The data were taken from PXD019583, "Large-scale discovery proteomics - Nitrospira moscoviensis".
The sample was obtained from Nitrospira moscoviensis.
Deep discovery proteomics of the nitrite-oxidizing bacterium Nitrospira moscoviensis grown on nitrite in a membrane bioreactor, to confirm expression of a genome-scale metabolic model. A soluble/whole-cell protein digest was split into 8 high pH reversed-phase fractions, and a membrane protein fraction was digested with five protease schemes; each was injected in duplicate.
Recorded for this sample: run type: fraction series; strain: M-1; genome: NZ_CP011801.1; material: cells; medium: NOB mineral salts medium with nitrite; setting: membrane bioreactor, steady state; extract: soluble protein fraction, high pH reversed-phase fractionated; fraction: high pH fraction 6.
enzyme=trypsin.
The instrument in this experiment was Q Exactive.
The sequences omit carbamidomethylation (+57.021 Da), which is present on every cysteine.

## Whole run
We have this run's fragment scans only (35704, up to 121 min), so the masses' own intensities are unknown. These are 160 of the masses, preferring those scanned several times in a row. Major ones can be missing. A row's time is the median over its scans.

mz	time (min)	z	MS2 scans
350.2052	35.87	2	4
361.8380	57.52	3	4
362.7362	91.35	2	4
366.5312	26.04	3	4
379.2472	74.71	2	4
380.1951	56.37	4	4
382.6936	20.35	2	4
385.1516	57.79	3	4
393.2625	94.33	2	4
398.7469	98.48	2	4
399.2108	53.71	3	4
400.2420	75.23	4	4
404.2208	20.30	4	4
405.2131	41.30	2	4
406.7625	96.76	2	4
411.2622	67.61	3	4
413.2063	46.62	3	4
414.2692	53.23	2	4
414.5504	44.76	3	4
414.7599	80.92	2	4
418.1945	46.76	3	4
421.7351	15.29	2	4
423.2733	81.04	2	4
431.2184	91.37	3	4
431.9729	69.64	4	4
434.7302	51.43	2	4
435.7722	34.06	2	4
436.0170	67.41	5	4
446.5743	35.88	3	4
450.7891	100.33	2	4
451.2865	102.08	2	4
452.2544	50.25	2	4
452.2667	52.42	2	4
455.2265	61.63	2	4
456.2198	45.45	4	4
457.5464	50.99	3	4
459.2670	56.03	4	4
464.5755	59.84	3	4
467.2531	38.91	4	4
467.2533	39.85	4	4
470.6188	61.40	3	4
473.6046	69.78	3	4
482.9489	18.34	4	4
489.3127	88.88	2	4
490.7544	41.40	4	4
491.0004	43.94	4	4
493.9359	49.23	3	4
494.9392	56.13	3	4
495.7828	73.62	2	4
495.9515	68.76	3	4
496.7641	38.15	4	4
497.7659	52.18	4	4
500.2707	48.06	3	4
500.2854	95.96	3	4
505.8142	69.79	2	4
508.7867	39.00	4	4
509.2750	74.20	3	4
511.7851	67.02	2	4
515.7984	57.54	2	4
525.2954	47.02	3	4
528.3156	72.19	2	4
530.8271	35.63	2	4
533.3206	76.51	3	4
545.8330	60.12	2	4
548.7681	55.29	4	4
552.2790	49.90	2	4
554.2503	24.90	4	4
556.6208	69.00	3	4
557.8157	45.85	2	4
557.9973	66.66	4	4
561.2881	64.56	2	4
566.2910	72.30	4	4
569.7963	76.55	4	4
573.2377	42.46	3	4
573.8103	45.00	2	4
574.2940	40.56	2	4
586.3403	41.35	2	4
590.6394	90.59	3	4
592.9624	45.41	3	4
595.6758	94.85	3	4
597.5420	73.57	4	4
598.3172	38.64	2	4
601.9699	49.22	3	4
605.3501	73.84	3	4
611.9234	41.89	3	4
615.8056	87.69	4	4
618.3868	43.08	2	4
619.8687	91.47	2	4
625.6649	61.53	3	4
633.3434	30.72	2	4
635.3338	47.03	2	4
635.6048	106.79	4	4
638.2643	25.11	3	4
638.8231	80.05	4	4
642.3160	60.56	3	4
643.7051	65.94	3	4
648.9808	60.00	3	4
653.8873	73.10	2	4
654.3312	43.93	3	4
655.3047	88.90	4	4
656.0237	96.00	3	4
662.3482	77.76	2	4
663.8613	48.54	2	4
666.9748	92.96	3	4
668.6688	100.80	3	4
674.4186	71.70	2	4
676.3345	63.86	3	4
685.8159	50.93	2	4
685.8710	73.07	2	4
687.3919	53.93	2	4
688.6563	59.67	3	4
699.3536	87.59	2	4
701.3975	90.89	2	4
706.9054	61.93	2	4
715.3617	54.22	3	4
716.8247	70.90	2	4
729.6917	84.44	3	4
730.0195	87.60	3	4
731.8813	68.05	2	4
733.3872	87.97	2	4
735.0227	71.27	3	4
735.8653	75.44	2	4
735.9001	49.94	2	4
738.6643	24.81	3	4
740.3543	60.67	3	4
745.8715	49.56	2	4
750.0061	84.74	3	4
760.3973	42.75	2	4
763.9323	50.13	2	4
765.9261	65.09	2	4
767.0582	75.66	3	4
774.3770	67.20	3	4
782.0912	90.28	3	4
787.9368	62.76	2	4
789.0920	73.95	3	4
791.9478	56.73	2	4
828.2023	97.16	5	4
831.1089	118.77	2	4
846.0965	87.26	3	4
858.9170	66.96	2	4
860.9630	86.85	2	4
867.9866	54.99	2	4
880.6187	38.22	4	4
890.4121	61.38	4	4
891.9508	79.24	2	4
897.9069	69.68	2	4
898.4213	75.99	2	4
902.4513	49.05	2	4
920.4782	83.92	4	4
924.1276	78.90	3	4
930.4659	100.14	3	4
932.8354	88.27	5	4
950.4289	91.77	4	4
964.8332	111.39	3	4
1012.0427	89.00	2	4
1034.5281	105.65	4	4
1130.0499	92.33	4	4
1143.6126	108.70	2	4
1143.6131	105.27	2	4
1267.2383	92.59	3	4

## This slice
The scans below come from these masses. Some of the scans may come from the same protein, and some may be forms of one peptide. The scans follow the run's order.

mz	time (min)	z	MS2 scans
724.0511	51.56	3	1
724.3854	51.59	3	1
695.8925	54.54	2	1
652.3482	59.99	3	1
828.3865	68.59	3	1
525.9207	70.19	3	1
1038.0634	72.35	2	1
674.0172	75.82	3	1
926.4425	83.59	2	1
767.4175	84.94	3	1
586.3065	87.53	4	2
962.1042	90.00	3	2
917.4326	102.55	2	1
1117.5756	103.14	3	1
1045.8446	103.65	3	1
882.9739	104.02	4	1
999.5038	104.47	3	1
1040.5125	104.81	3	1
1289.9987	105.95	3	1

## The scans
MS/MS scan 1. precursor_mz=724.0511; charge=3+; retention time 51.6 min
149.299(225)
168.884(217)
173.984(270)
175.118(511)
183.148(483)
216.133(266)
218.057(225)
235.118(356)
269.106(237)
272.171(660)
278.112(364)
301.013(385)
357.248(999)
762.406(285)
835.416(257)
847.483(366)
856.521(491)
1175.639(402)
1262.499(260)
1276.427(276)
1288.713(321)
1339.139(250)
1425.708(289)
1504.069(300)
Fragment matches:
y3 357.248
y6 762.406
y11 1288.713
b2 216.133
Peptide: SKGCVLVHNGIIENYQPLK via the M+1 peak
Est. probability: 40%
Could also be: another sequence or form (confidence 60%)
From: Glutamine--fructose-6-phosphate aminotransferase [isomerizing] (glmS, A0A0K2GGT3), if the peptide is right

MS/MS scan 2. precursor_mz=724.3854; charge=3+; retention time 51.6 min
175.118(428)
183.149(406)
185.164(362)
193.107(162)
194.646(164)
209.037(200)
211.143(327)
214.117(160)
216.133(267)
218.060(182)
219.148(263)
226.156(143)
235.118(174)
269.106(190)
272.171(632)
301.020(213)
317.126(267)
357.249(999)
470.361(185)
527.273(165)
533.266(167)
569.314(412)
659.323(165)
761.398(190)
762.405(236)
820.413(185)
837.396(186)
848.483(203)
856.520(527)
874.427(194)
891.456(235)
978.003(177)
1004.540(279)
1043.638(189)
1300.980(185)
Fragment matches:
y3 357.249
y6 762.405
y7 891.456
y8 1004.540
b2 216.133
b14 2+ 761.398
y7-NH3 874.427
internal GCV 317.126
Peptide: SKGCVLVHNGIIENYQPLK via the M+2 peak
Est. probability: 65%
Could also be: SKGCVLVHN[+0.9840]GIIENYQPLK via the M+1 peak (confidence 25%)
A deamidated peptide is hard to tell from a heavier isotope of the unmodified one.
From: Glutamine--fructose-6-phosphate aminotransferase [isomerizing] (glmS, A0A0K2GGT3)

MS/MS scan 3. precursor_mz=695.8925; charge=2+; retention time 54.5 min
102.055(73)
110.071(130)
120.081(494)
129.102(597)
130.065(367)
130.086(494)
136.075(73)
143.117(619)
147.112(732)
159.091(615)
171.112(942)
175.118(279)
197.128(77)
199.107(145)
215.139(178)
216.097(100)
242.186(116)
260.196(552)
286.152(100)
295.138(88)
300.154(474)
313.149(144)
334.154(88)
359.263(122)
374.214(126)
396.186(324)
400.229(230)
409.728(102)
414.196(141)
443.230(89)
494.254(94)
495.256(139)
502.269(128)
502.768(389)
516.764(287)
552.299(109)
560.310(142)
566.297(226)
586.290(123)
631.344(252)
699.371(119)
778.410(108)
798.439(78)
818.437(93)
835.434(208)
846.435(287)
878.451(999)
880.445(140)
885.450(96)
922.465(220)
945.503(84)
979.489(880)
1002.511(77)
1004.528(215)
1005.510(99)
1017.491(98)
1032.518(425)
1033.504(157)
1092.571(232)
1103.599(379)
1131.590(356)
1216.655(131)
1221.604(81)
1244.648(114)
Fragment matches:
y1 147.112
y2 260.196
y3 359.263
b3 400.229
b5 586.290
b6 699.371
b7 846.435
b8 1032.518
b8 2+ 516.764
b9 1131.590
b9 2+ 566.297
y1-H2O 129.102
y1-NH3 130.086
y2-H2O 242.186
y10-H2O 1216.655
a8 1004.528
a9 1103.599
imm(E) 102.055
imm(F) 120.081
imm(W) 159.091
Peptide: RKDGELFWVIK
Est. probability: 99%
From: Putative Monoheme cytochrome c (NITMOv2_3685, A0A0K2GHH6)
Probably co-isolated: AVEIGSGFASVAQR [z=2] - b2 171.112, y1 175.118, b3 300.154, y3 374.214, y5 560.310, y8 835.434, y9 922.465, y10 979.489, y11 1092.571

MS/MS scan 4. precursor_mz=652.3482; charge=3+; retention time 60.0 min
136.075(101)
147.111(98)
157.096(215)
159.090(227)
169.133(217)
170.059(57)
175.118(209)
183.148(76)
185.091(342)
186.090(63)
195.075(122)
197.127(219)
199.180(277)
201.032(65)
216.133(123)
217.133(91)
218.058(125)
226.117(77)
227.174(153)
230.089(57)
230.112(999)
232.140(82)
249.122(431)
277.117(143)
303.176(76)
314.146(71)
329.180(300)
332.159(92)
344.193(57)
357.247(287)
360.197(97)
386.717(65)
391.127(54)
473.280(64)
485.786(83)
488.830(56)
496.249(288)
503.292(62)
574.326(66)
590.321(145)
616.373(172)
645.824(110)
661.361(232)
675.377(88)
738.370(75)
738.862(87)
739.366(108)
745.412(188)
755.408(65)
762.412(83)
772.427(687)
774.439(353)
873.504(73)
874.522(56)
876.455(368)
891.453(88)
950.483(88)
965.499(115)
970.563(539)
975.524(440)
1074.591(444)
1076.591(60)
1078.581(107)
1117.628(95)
Fragment matches:
y1 147.111
y3 357.247
y6 762.412
y7 891.453
y9 1117.628
b2 218.058
b9 950.483
imm(Y) 136.075
Peptide: GCVLVHNGIIENYQPLK via the M+1 peak
Est. probability: 60%
Could also be: another sequence or form (confidence 40%)
From: Glutamine--fructose-6-phosphate aminotransferase [isomerizing] (glmS, A0A0K2GGT3), if the peptide is right

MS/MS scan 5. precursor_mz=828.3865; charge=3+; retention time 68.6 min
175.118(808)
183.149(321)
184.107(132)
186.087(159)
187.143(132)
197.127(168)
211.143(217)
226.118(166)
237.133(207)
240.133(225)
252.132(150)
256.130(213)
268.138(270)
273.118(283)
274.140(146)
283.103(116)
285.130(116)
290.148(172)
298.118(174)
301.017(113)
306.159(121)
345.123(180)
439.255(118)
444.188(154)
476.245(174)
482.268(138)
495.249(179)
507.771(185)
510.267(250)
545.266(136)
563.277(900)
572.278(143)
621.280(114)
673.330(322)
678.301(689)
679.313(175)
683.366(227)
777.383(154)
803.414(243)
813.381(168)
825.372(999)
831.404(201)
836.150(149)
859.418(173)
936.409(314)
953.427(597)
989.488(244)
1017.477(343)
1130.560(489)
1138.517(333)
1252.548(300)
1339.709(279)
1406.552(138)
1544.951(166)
Fragment matches:
y1 175.118
y2 290.148
y4 476.245
y5 563.277
y6 678.301
y7 825.372
y8 953.427
y10 1138.517
y11 1252.548
b3 274.140
b5 510.267
b6 673.330
b8 831.404
b9 1017.477
b10 1130.560
y2-NH3 273.118
y5-H2O 545.266
y8-NH3 936.409
b3-H2O 256.130
b8-H2O 813.381
a5 482.268
a9 989.488
internal GQ 186.087
internal VH 237.133
Peptide: TATVHYTGWLTNGQQFDSSVDR
Est. probability: 99%
From: Peptidyl-prolyl cis-trans isomerase (fbp, A0A0K2G7T4)

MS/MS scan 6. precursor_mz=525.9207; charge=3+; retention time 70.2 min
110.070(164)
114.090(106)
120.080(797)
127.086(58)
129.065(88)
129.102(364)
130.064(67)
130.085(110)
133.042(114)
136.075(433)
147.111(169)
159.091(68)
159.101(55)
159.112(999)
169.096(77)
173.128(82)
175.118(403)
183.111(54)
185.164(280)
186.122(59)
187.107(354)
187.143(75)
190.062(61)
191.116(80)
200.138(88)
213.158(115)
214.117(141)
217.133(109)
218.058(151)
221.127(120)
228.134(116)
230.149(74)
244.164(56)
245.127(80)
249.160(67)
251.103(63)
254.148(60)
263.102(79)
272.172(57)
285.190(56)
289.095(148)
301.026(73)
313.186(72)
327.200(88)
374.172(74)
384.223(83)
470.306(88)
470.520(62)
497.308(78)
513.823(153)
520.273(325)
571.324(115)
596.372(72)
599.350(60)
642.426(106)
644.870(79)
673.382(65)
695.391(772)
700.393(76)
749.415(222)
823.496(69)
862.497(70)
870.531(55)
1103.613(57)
Fragment matches:
y1 147.111
y4 520.273
y6 749.415
y7 862.497
b2 218.058
b3 289.095
y1-H2O 129.102
y1-NH3 130.085
a1 133.042
a2 190.062
internal TKP 327.200
imm(F) 120.080
imm(Y) 136.075
Peptide: CGAFDYITKPFEK
Est. probability: 99%
From: Sigma54 dependent transcriptional regulator (NITMOv2_4539, A0A0K2GIZ2)

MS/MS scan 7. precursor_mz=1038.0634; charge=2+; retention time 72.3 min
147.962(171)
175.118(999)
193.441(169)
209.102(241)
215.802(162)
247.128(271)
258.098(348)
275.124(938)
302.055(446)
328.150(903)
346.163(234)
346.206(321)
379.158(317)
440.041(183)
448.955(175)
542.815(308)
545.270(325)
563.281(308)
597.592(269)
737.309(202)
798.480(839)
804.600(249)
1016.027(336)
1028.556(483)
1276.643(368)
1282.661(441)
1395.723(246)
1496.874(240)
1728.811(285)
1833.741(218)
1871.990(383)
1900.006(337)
Fragment matches:
y1 175.118
y8 798.480
b4 379.158
b6 563.281
b12 1276.643
b19 1900.006
y12-NH3 1282.661
b6-H2O 545.270
p-H2O 2+ 1028.556
Peptide: GSYALAVISEREPGTLIAAR via the M+1 peak
Est. probability: 60%
Could also be: another sequence or form (confidence 40%)
From: Glutamine--fructose-6-phosphate aminotransferase [isomerizing] (glmS, A0A0K2GGT3), if the peptide is right

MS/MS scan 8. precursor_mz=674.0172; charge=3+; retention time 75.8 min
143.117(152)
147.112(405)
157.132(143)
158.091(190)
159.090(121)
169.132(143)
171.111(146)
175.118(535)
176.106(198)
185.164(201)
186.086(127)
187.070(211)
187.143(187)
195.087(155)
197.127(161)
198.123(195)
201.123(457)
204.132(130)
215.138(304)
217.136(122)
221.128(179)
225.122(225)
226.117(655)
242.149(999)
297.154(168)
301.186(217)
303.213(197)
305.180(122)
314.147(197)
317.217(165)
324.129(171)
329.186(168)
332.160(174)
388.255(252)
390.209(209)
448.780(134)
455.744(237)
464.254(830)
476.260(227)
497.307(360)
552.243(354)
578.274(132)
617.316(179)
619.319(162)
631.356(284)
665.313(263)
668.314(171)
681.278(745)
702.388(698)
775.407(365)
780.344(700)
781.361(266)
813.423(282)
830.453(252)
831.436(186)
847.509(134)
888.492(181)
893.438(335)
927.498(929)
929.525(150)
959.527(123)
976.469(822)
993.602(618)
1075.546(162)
Fragment matches:
y1 147.112
y3 317.217
y4 388.255
y6 631.356
y7 702.388
y8 830.453
y9 927.498
y9 2+ 464.254
b5 552.243
b6 681.278
b7 780.344
b8 893.438
y8-NH3 813.423
y9-NH3 2+ 455.744
b9-H2O 976.469
b10-H2O 1075.546
a2 201.123
internal GI-CO 143.117
internal VP-CO 169.132
internal GI 171.111
internal EG 187.070
internal LT-CO 187.143
internal GH 195.087
internal VP 197.127
internal PQ-CO 198.123
internal LT 215.138
internal PQ 226.117
internal AGI 242.149
internal PQA 297.154
internal EGH 324.129
imm(W) 159.090
Peptide: DIEGHEVLTVPQAGWAGIK
Est. probability: 99%
From: DUF5615 domain-containing protein (NITMOv2_1416, A0A0K2GA65)

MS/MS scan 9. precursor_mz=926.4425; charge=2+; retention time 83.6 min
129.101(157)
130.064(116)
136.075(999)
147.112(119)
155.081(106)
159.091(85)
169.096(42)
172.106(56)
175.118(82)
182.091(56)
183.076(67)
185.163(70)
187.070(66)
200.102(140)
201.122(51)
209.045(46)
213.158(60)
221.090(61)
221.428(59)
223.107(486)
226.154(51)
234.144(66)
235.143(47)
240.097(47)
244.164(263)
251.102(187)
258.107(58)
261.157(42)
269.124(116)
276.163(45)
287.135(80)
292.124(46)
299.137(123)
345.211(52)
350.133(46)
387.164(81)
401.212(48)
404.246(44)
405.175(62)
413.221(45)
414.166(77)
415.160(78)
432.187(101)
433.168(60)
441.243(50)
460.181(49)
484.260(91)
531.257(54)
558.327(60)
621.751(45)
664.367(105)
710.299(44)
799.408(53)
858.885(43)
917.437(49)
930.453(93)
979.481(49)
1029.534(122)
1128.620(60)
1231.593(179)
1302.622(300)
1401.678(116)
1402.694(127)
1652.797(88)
Fragment matches:
y1 175.118
y2 276.163
y3 413.221
y4 484.260
y7 799.408
y8 930.453
y9 1029.534
y11 1231.593
y12 1302.622
y13 1401.678
b2 200.102
b3 287.135
b2-H2O 182.091
b2-NH3 183.076
b3-H2O 269.124
b4-H2O 432.187
b4-NH3 433.168
b5-H2O 531.257
a2 172.106
p-NH3 2+ 917.437
internal SY-CO 223.107
internal SY 251.102
imm(Y) 136.075
Peptide: QASYVASDVMAMLAHTR via the M+1 peak
Est. probability: 99%
From: Glutamine--fructose-6-phosphate aminotransferase [isomerizing] (glmS, A0A0K2GGT3)

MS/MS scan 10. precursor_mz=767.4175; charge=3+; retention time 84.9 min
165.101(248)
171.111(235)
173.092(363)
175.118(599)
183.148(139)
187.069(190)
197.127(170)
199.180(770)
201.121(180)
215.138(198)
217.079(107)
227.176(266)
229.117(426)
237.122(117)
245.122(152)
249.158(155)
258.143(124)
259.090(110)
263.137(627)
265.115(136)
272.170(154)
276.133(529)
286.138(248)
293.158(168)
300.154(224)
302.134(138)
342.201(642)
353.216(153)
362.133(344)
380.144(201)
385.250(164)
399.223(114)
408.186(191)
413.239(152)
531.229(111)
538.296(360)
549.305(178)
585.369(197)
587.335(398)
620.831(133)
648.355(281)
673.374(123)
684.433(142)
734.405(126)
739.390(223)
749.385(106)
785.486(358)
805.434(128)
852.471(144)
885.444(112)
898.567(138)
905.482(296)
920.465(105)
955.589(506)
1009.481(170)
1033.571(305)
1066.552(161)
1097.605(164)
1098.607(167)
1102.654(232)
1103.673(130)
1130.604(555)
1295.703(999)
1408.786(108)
Fragment matches: no assignments
Peptide: unidentified

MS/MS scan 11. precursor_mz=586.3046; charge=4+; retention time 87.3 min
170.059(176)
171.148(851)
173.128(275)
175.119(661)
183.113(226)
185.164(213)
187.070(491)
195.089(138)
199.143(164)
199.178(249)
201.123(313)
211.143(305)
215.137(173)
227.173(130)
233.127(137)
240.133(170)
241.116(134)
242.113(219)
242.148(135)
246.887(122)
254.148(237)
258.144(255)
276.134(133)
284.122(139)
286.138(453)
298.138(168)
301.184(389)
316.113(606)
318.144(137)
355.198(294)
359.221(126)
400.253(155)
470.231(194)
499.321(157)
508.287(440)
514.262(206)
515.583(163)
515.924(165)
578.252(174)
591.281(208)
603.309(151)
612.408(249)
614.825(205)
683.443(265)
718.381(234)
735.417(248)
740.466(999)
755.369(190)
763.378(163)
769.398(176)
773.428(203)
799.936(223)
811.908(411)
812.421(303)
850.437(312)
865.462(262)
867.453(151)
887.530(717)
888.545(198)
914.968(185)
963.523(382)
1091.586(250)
Fragment matches:
y1 175.119
y4 508.287
y6 735.417
y7 850.437
y8 963.523
y9 1091.586
y10 2+ 614.825
y13 2+ 799.936
y14 2+ 865.462
b2 199.143
y6-NH3 718.381
a2 171.148
internal VGE 286.138
internal GEE 316.113
Peptide: VVGEEVMKELHQLDQVAYVR
Est. probability: 99%
From: Transcriptional repressor NrdR (nrdR, A0A0K2G6T1)

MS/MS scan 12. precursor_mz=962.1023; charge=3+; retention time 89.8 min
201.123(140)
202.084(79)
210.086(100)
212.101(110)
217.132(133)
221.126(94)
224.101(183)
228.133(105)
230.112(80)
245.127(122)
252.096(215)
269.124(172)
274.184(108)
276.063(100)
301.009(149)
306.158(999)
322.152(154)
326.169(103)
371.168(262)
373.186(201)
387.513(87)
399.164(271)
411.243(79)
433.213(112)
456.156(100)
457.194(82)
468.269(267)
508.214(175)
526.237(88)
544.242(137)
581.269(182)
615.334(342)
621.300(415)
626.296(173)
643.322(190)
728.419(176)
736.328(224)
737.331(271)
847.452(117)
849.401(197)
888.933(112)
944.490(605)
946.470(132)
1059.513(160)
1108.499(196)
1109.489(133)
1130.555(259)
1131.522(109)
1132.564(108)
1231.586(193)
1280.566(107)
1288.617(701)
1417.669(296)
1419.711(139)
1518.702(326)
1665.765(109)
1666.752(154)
Fragment matches:
y2 274.184
y3 411.243
y4 468.269
y5 615.334
y6 728.419
y8 944.490
y9 1059.513
y10 1130.555
y11 1231.586
y12 1288.617
y13 1417.669
y14 1518.702
y15 1665.765
b3 269.124
b5 544.242
b6 643.322
b3-NH3 252.096
b4-NH3 399.164
b5-H2O 526.237
b6-NH3 626.296
internal GTA-H2O 212.101
internal PF-CO 217.132
internal QV 228.133
internal GTA 230.112
internal PF 245.127
internal DC 276.063
internal PFQ 373.186
Peptide: NGPFQVVDCTTFTEGTADSELFGHVR
Est. probability: 90%
From: Sigma54 dependent transcriptional regulator (NITMOv2_4539, A0A0K2GIZ2)

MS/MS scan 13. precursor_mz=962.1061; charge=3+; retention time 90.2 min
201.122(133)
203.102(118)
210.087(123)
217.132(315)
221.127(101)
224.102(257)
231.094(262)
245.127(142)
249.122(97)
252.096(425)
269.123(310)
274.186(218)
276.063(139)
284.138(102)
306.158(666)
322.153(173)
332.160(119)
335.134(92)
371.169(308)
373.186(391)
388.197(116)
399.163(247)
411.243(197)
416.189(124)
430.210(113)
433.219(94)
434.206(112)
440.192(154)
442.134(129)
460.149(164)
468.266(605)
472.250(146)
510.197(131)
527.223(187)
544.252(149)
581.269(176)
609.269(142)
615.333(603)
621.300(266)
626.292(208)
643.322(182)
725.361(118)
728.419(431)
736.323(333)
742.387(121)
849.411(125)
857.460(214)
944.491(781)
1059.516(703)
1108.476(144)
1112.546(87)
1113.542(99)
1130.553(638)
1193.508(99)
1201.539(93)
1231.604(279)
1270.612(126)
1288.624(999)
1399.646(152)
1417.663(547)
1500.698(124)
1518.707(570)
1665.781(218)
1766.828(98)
The same precursor as scan 12 and at about the same time. Recurring here: that scan's y8, y9, y10, y11, y12, y13, y14 and y15.
Fragment matches:
y2 274.186
y3 411.243
y4 468.266
y5 615.333
y6 728.419
y7 857.460
y8 944.491
y9 1059.516
y10 1130.553
y11 1231.604
y12 1288.624
y13 1417.663
y14 1518.707
y15 1665.781
y16 1766.828
b3 269.123
b4 416.189
b5 544.252
b6 643.322
b7 742.387
y10-H2O 1112.546
y12-H2O 1270.612
y13-H2O 1399.646
y14-H2O 1500.698
b3-NH3 252.096
b4-NH3 399.163
b5-NH3 527.223
b6-NH3 626.292
b7-NH3 725.361
a4 388.197
internal TT 203.102
internal PF-CO 217.132
internal TF-CO 221.127
internal TE 231.094
internal PF 245.127
internal TF 249.122
internal DC 276.063
internal PFQ 373.186
internal GPFQ 430.210
internal PFQV 472.250
internal CTTF 510.197
y10-H2O iso1 1113.542
Peptide: NGPFQVVDCTTFTEGTADSELFGHVR
Est. probability: 99%
From: Sigma54 dependent transcriptional regulator (NITMOv2_4539, A0A0K2GIZ2)

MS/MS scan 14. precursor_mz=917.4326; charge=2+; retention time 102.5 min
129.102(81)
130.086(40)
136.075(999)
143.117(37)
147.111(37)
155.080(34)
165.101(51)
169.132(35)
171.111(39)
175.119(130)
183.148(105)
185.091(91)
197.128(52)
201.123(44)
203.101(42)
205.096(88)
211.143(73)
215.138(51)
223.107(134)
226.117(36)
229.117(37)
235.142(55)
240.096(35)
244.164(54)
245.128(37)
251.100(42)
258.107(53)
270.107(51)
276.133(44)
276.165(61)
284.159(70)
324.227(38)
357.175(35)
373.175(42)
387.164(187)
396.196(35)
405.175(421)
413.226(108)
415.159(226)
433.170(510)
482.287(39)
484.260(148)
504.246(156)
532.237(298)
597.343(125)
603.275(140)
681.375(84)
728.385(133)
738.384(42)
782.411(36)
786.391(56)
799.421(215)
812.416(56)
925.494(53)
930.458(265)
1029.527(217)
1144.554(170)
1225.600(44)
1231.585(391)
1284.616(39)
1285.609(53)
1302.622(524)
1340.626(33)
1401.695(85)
Fragment matches:
y1 175.119
y2 276.165
y3 413.226
y4 484.260
y5 597.343
y6 728.385
y7 799.421
y8 930.458
y9 1029.527
y10 1144.554
y11 1231.585
y12 1302.622
y13 1401.695
b3 270.107
b4 433.170
b5 532.237
b6 603.275
y3-NH3 396.196
y12-H2O 1284.616
b4-H2O 415.159
a2 155.080
a4 405.175
a5 504.246
internal VA-CO 143.117
internal VA 171.111
internal SY-CO 223.107
internal ML 245.128
internal SY 251.100
imm(Y) 136.075
y12-H2O iso1 1285.609
Peptide: [-17.0265]-QASYVASDVMAMLAHTR
Est. probability: 99%
From: Glutamine--fructose-6-phosphate aminotransferase [isomerizing] (glmS, A0A0K2GGT3)
Probably co-isolated: TTVEQIMSAPILTIEENKTLLDANDLMAQAHVR [z=4] - b2 203.101, y6 681.375, y7 812.416, y8 925.494, y11 1225.600, y12 1340.626

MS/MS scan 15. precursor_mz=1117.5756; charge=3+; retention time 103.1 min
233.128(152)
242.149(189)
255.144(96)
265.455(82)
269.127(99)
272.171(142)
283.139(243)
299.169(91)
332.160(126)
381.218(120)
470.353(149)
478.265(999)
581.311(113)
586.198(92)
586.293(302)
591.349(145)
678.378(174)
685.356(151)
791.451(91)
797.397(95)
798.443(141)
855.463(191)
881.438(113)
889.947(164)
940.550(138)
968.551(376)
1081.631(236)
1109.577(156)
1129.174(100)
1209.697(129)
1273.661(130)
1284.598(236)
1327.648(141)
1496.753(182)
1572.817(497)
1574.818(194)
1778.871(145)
Fragment matches:
y3 381.218
y4 478.265
y5 591.349
y6 678.378
y7 791.451
y13 1496.753
y16 1778.871
y16 2+ 889.947
b5 586.293
b6 685.356
b7 798.443
b8 855.463
b9 968.551
b10 1081.631
b11 1209.697
b14 1572.817
y16-NH3 2+ 881.438
a9 940.550
internal LQ 242.149
internal PGQ 283.139
internal QGL 299.169
internal PYA 332.160
Peptide: ISRNDVLGLLQFTDPGQGLQEDYLSLPYAK
Est. probability: 90%
From: Sigma54 dependent transcriptional regulator (NITMOv2_4539, A0A0K2GIZ2)

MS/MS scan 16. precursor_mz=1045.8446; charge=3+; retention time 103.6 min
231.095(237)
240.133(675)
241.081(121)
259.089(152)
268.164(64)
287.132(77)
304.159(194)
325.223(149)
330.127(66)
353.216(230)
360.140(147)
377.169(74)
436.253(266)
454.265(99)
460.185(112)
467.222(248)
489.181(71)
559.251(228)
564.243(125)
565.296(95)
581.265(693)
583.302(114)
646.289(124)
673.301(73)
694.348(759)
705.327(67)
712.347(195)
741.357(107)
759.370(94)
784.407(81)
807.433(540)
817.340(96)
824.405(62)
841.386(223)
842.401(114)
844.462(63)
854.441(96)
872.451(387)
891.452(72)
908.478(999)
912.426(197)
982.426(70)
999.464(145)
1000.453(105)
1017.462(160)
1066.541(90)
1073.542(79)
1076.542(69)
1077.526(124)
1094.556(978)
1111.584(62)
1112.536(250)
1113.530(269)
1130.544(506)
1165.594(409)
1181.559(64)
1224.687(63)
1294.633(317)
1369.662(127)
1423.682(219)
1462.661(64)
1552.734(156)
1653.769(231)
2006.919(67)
Fragment matches:
y2 304.159
y3 467.222
y4 581.265
y5 694.348
y6 807.433
y7 908.478
y8 1094.556
y9 1165.594
y9 2+ 583.302
y10 1294.633
y11 1423.682
y11 2+ 712.347
y12 1552.734
y13 1653.769
b9 817.340
b11 1017.462
b12 1130.544
b15 1369.662
y2-NH3 287.132
y4-NH3 564.243
y7-NH3 891.452
y8-H2O 1076.542
y8-NH3 1077.526
b12-CH4SO 1066.541
b12-H2O 1112.536
b12-NH3 1113.530
internal TE 231.095
internal PAA 240.133
internal EE-H2O 241.081
internal EE 259.089
internal EEA 330.127
internal IPAA 353.216
internal TEE 360.140
internal PAAIT 454.265
internal PGTGM[+15.9949] 460.185
internal TEEE 489.181
internal PGTGM[+15.9949]V 559.251
Peptide: NGSPGTGM[+15.9949]VSLIPAAITEEEAWTIINYER
Est. probability: 98%
From: Putative Monoheme cytochrome c (NITMOv2_3685, A0A0K2GHH6)

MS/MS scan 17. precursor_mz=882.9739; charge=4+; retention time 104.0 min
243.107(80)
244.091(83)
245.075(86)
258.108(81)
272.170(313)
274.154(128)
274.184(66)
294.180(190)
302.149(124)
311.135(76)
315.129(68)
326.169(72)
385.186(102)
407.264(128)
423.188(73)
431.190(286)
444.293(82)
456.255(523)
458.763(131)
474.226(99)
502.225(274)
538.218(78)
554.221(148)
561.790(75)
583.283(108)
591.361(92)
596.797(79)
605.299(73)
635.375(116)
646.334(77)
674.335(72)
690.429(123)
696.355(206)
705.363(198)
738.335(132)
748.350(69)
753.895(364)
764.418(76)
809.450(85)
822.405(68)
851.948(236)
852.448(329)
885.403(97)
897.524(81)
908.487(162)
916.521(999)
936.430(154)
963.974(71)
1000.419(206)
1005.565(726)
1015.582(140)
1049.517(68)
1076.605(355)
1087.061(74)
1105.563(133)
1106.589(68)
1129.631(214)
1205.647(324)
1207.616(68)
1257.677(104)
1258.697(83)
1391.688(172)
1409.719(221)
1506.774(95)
Fragment matches:
y2 274.184
y4 444.293
y5 591.361
y6 690.429
y8 916.521
y8 2+ 458.763
y9 1015.582
y10 1129.631
y11 1257.677
b4 456.255
b10 2+ 561.790
b11 2+ 605.299
b13 1409.719
b13 2+ 705.363
b14 1506.774
b14 2+ 753.895
b16 2+ 851.948
b17 2+ 908.487
b20 2+ 1087.061
b10-NH3 1105.563
b11-NH3 2+ 596.797
b12-NH3 2+ 646.334
b13-H2O 1391.688
b13-H2O 2+ 696.355
internal QN 243.107
internal DE 245.075
internal PPV 294.180
internal VPE 326.169
internal PPVI 407.264
internal PPVILD 635.375
b16 2+ iso1 852.448
Peptide: LRADPHGFLDSVTPPVILDEVQNVPEVFGLVR
Est. probability: 99%
From: ATPase (AAA+ superfamily) (NITMOv2_3901, A0A0K2GH46)

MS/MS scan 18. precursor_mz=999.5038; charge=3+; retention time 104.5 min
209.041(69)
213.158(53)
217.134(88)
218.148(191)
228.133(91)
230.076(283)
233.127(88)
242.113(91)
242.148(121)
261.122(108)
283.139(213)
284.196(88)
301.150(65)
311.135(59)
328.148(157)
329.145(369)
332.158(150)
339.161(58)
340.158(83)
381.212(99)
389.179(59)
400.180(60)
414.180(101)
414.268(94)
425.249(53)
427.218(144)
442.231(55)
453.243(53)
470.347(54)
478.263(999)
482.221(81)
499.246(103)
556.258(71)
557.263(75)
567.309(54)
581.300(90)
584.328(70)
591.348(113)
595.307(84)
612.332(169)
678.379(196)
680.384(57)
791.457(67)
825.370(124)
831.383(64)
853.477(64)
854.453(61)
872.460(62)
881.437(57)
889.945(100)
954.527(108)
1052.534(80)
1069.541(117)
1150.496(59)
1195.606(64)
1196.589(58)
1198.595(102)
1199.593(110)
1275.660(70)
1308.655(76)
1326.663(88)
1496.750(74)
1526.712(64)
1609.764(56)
Fragment matches:
y2 218.148
y3 381.212
y4 478.263
y5 591.348
y6 678.379
y7 791.457
y8 954.527
y9 1069.541
y10 1198.595
y11 1326.663
y13 1496.750
y16 2+ 889.945
b2 230.076
b3 329.145
b4 442.231
b5 499.246
b6 612.332
b8 853.477
y9-NH3 1052.534
y11-H2O 1308.655
y16-NH3 2+ 881.437
b3-H2O 311.135
b5-NH3 482.221
b6-NH3 595.307
b11-NH3 1199.593
a3 301.150
internal VL 213.158
internal PY-CO 233.127
internal LQ 242.148
internal PY 261.122
internal PGQ 283.139
internal LGL 284.196
internal PYA 332.158
internal PGQG 340.158
internal PGQGL 453.243
internal PGQGLQ 581.300
Peptide: NDVLGLLQFTDPGQGLQEDYLSLPYAK via the M+2 peak
Est. probability: 95%
From: Sigma54 dependent transcriptional regulator (NITMOv2_4539, A0A0K2GIZ2)

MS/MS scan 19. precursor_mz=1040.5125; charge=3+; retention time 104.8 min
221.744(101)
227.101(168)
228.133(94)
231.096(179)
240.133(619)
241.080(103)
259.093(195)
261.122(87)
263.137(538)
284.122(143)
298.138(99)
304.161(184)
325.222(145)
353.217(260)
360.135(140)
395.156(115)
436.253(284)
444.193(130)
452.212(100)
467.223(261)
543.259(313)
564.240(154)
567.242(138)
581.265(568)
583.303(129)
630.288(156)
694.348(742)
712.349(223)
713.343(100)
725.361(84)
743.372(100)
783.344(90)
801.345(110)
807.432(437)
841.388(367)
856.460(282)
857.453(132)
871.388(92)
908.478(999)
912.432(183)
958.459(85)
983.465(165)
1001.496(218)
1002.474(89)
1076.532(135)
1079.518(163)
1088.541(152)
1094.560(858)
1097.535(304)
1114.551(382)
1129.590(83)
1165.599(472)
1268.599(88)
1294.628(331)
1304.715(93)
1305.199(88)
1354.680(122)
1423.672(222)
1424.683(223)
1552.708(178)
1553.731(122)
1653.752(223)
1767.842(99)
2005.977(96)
Compared with scan 16, the neutral mass is about 16.00 Da lighter. Shared peaks include that scan's y8, y9, y9 2+, y10, y11, y11 2+, y12 and y13. Shifted by that mass: that scan's b9 to 801.345, b12 to 1114.551.
Fragment matches:
y2 304.161
y3 467.223
y4 581.265
y5 694.348
y6 807.432
y7 908.478
y8 1094.560
y9 1165.599
y9 2+ 583.303
y10 1294.628
y11 1423.672
y11 2+ 712.349
y12 1552.708
y13 1653.752
y17 2005.977
b9 801.345
b12 1114.551
y4-NH3 564.240
y8-H2O 1076.532
b9-H2O 783.344
b11-H2O 983.465
b12-NH3 1097.535
internal IN 228.133
internal TE 231.096
internal PAA 240.133
internal EE-H2O 241.080
internal EE 259.093
internal IPAA 353.217
internal PGTGMV 543.259
y11 iso1 1424.683
Peptide: NGSPGTGMVSLIPAAITEEEAWTIINYER
Est. probability: 99%
From: Putative Monoheme cytochrome c (NITMOv2_3685, A0A0K2GHH6)

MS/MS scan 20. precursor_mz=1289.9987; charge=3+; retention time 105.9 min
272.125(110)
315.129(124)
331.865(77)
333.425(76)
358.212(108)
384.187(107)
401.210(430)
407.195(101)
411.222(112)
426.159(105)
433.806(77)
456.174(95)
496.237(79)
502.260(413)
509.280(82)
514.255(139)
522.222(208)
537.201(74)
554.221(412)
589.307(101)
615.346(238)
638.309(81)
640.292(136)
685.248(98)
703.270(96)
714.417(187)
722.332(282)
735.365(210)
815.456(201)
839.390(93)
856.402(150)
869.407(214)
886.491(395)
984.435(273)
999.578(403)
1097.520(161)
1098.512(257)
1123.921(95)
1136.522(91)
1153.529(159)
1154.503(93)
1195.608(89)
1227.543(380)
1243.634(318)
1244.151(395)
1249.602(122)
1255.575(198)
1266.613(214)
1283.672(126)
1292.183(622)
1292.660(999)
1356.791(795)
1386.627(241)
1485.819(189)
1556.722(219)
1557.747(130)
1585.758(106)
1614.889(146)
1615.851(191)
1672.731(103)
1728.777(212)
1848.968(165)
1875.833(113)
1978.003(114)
Fragment matches: no assignments
Peptide: none found
Several fragments fit a peptide of similar m/z: EQANEMFGDGIMSAIDFSLDMEK [z=2] - y3 407.195, y4 522.222, b6 703.270, y7 869.407, y8 984.435, y9 1097.520, y12 1386.627, y16 1728.777

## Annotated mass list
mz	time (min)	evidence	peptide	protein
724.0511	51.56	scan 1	SKGCVLVHNGIIENYQPLK via the M+1 peak (only a guess)	glmS, if the peptide is right
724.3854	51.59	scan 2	SKGCVLVHNGIIENYQPLK via the M+2 peak (uncertain)	glmS
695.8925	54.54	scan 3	RKDGELFWVIK	Putative Monoheme cytochrome c (A0A0K2GHH6)
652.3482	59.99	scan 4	GCVLVHNGIIENYQPLK via the M+1 peak (uncertain)	glmS, if the peptide is right
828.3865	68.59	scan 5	TATVHYTGWLTNGQQFDSSVDR	fbp
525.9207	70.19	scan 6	CGAFDYITKPFEK	Sigma54 dependent transcriptional regulator (A0A0K2GIZ2)
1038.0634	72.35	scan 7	GSYALAVISEREPGTLIAAR via the M+1 peak (uncertain)	glmS, if the peptide is right
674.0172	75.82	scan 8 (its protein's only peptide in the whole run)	DIEGHEVLTVPQAGWAGIK	DUF5615 domain-containing protein (A0A0K2GA65) (rests on one peptide)
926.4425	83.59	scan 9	QASYVASDVMAMLAHTR via the M+1 peak	glmS
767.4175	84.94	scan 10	no label	-
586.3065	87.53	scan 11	VVGEEVMKELHQLDQVAYVR	nrdR
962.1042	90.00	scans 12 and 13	NGPFQVVDCTTFTEGTADSELFGHVR	Sigma54 dependent transcriptional regulator (A0A0K2GIZ2)
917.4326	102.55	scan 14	[-17.0265]-QASYVASDVMAMLAHTR	glmS
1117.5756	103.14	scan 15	ISRNDVLGLLQFTDPGQGLQEDYLSLPYAK	Sigma54 dependent transcriptional regulator (A0A0K2GIZ2)
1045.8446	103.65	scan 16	NGSPGTGM[+15.9949]VSLIPAAITEEEAWTIINYER	Putative Monoheme cytochrome c (A0A0K2GHH6)
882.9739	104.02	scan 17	LRADPHGFLDSVTPPVILDEVQNVPEVFGLVR	ATPase (AAA+ superfamily) (A0A0K2GH46)
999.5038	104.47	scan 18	NDVLGLLQFTDPGQGLQEDYLSLPYAK via the M+2 peak	Sigma54 dependent transcriptional regulator (A0A0K2GIZ2)
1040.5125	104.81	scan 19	NGSPGTGMVSLIPAAITEEEAWTIINYER	Putative Monoheme cytochrome c (A0A0K2GHH6)
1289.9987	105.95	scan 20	no label	-

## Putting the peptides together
- Scans 2, 9 and 14: 2 peptides of Glutamine--fructose-6-phosphate aminotransferase [isomerizing] (glmS, A0A0K2GGT3). These scans cover residues 90-108 and 185-201 of its 609 residues. Scans 1, 4 and 7 may belong here too.
- Scans 3, 16 and 19: 2 peptides of Putative Monoheme cytochrome c (NITMOv2_3685, A0A0K2GHH6). These scans cover residues 103-142 of its 149 residues.
- Scans 6, 12, 13, 15 and 18: 4 peptides of Sigma54 dependent transcriptional regulator (NITMOv2_4539, A0A0K2GIZ2). These scans cover residues 108-120, 203-228 and 390-419 of its 472 residues.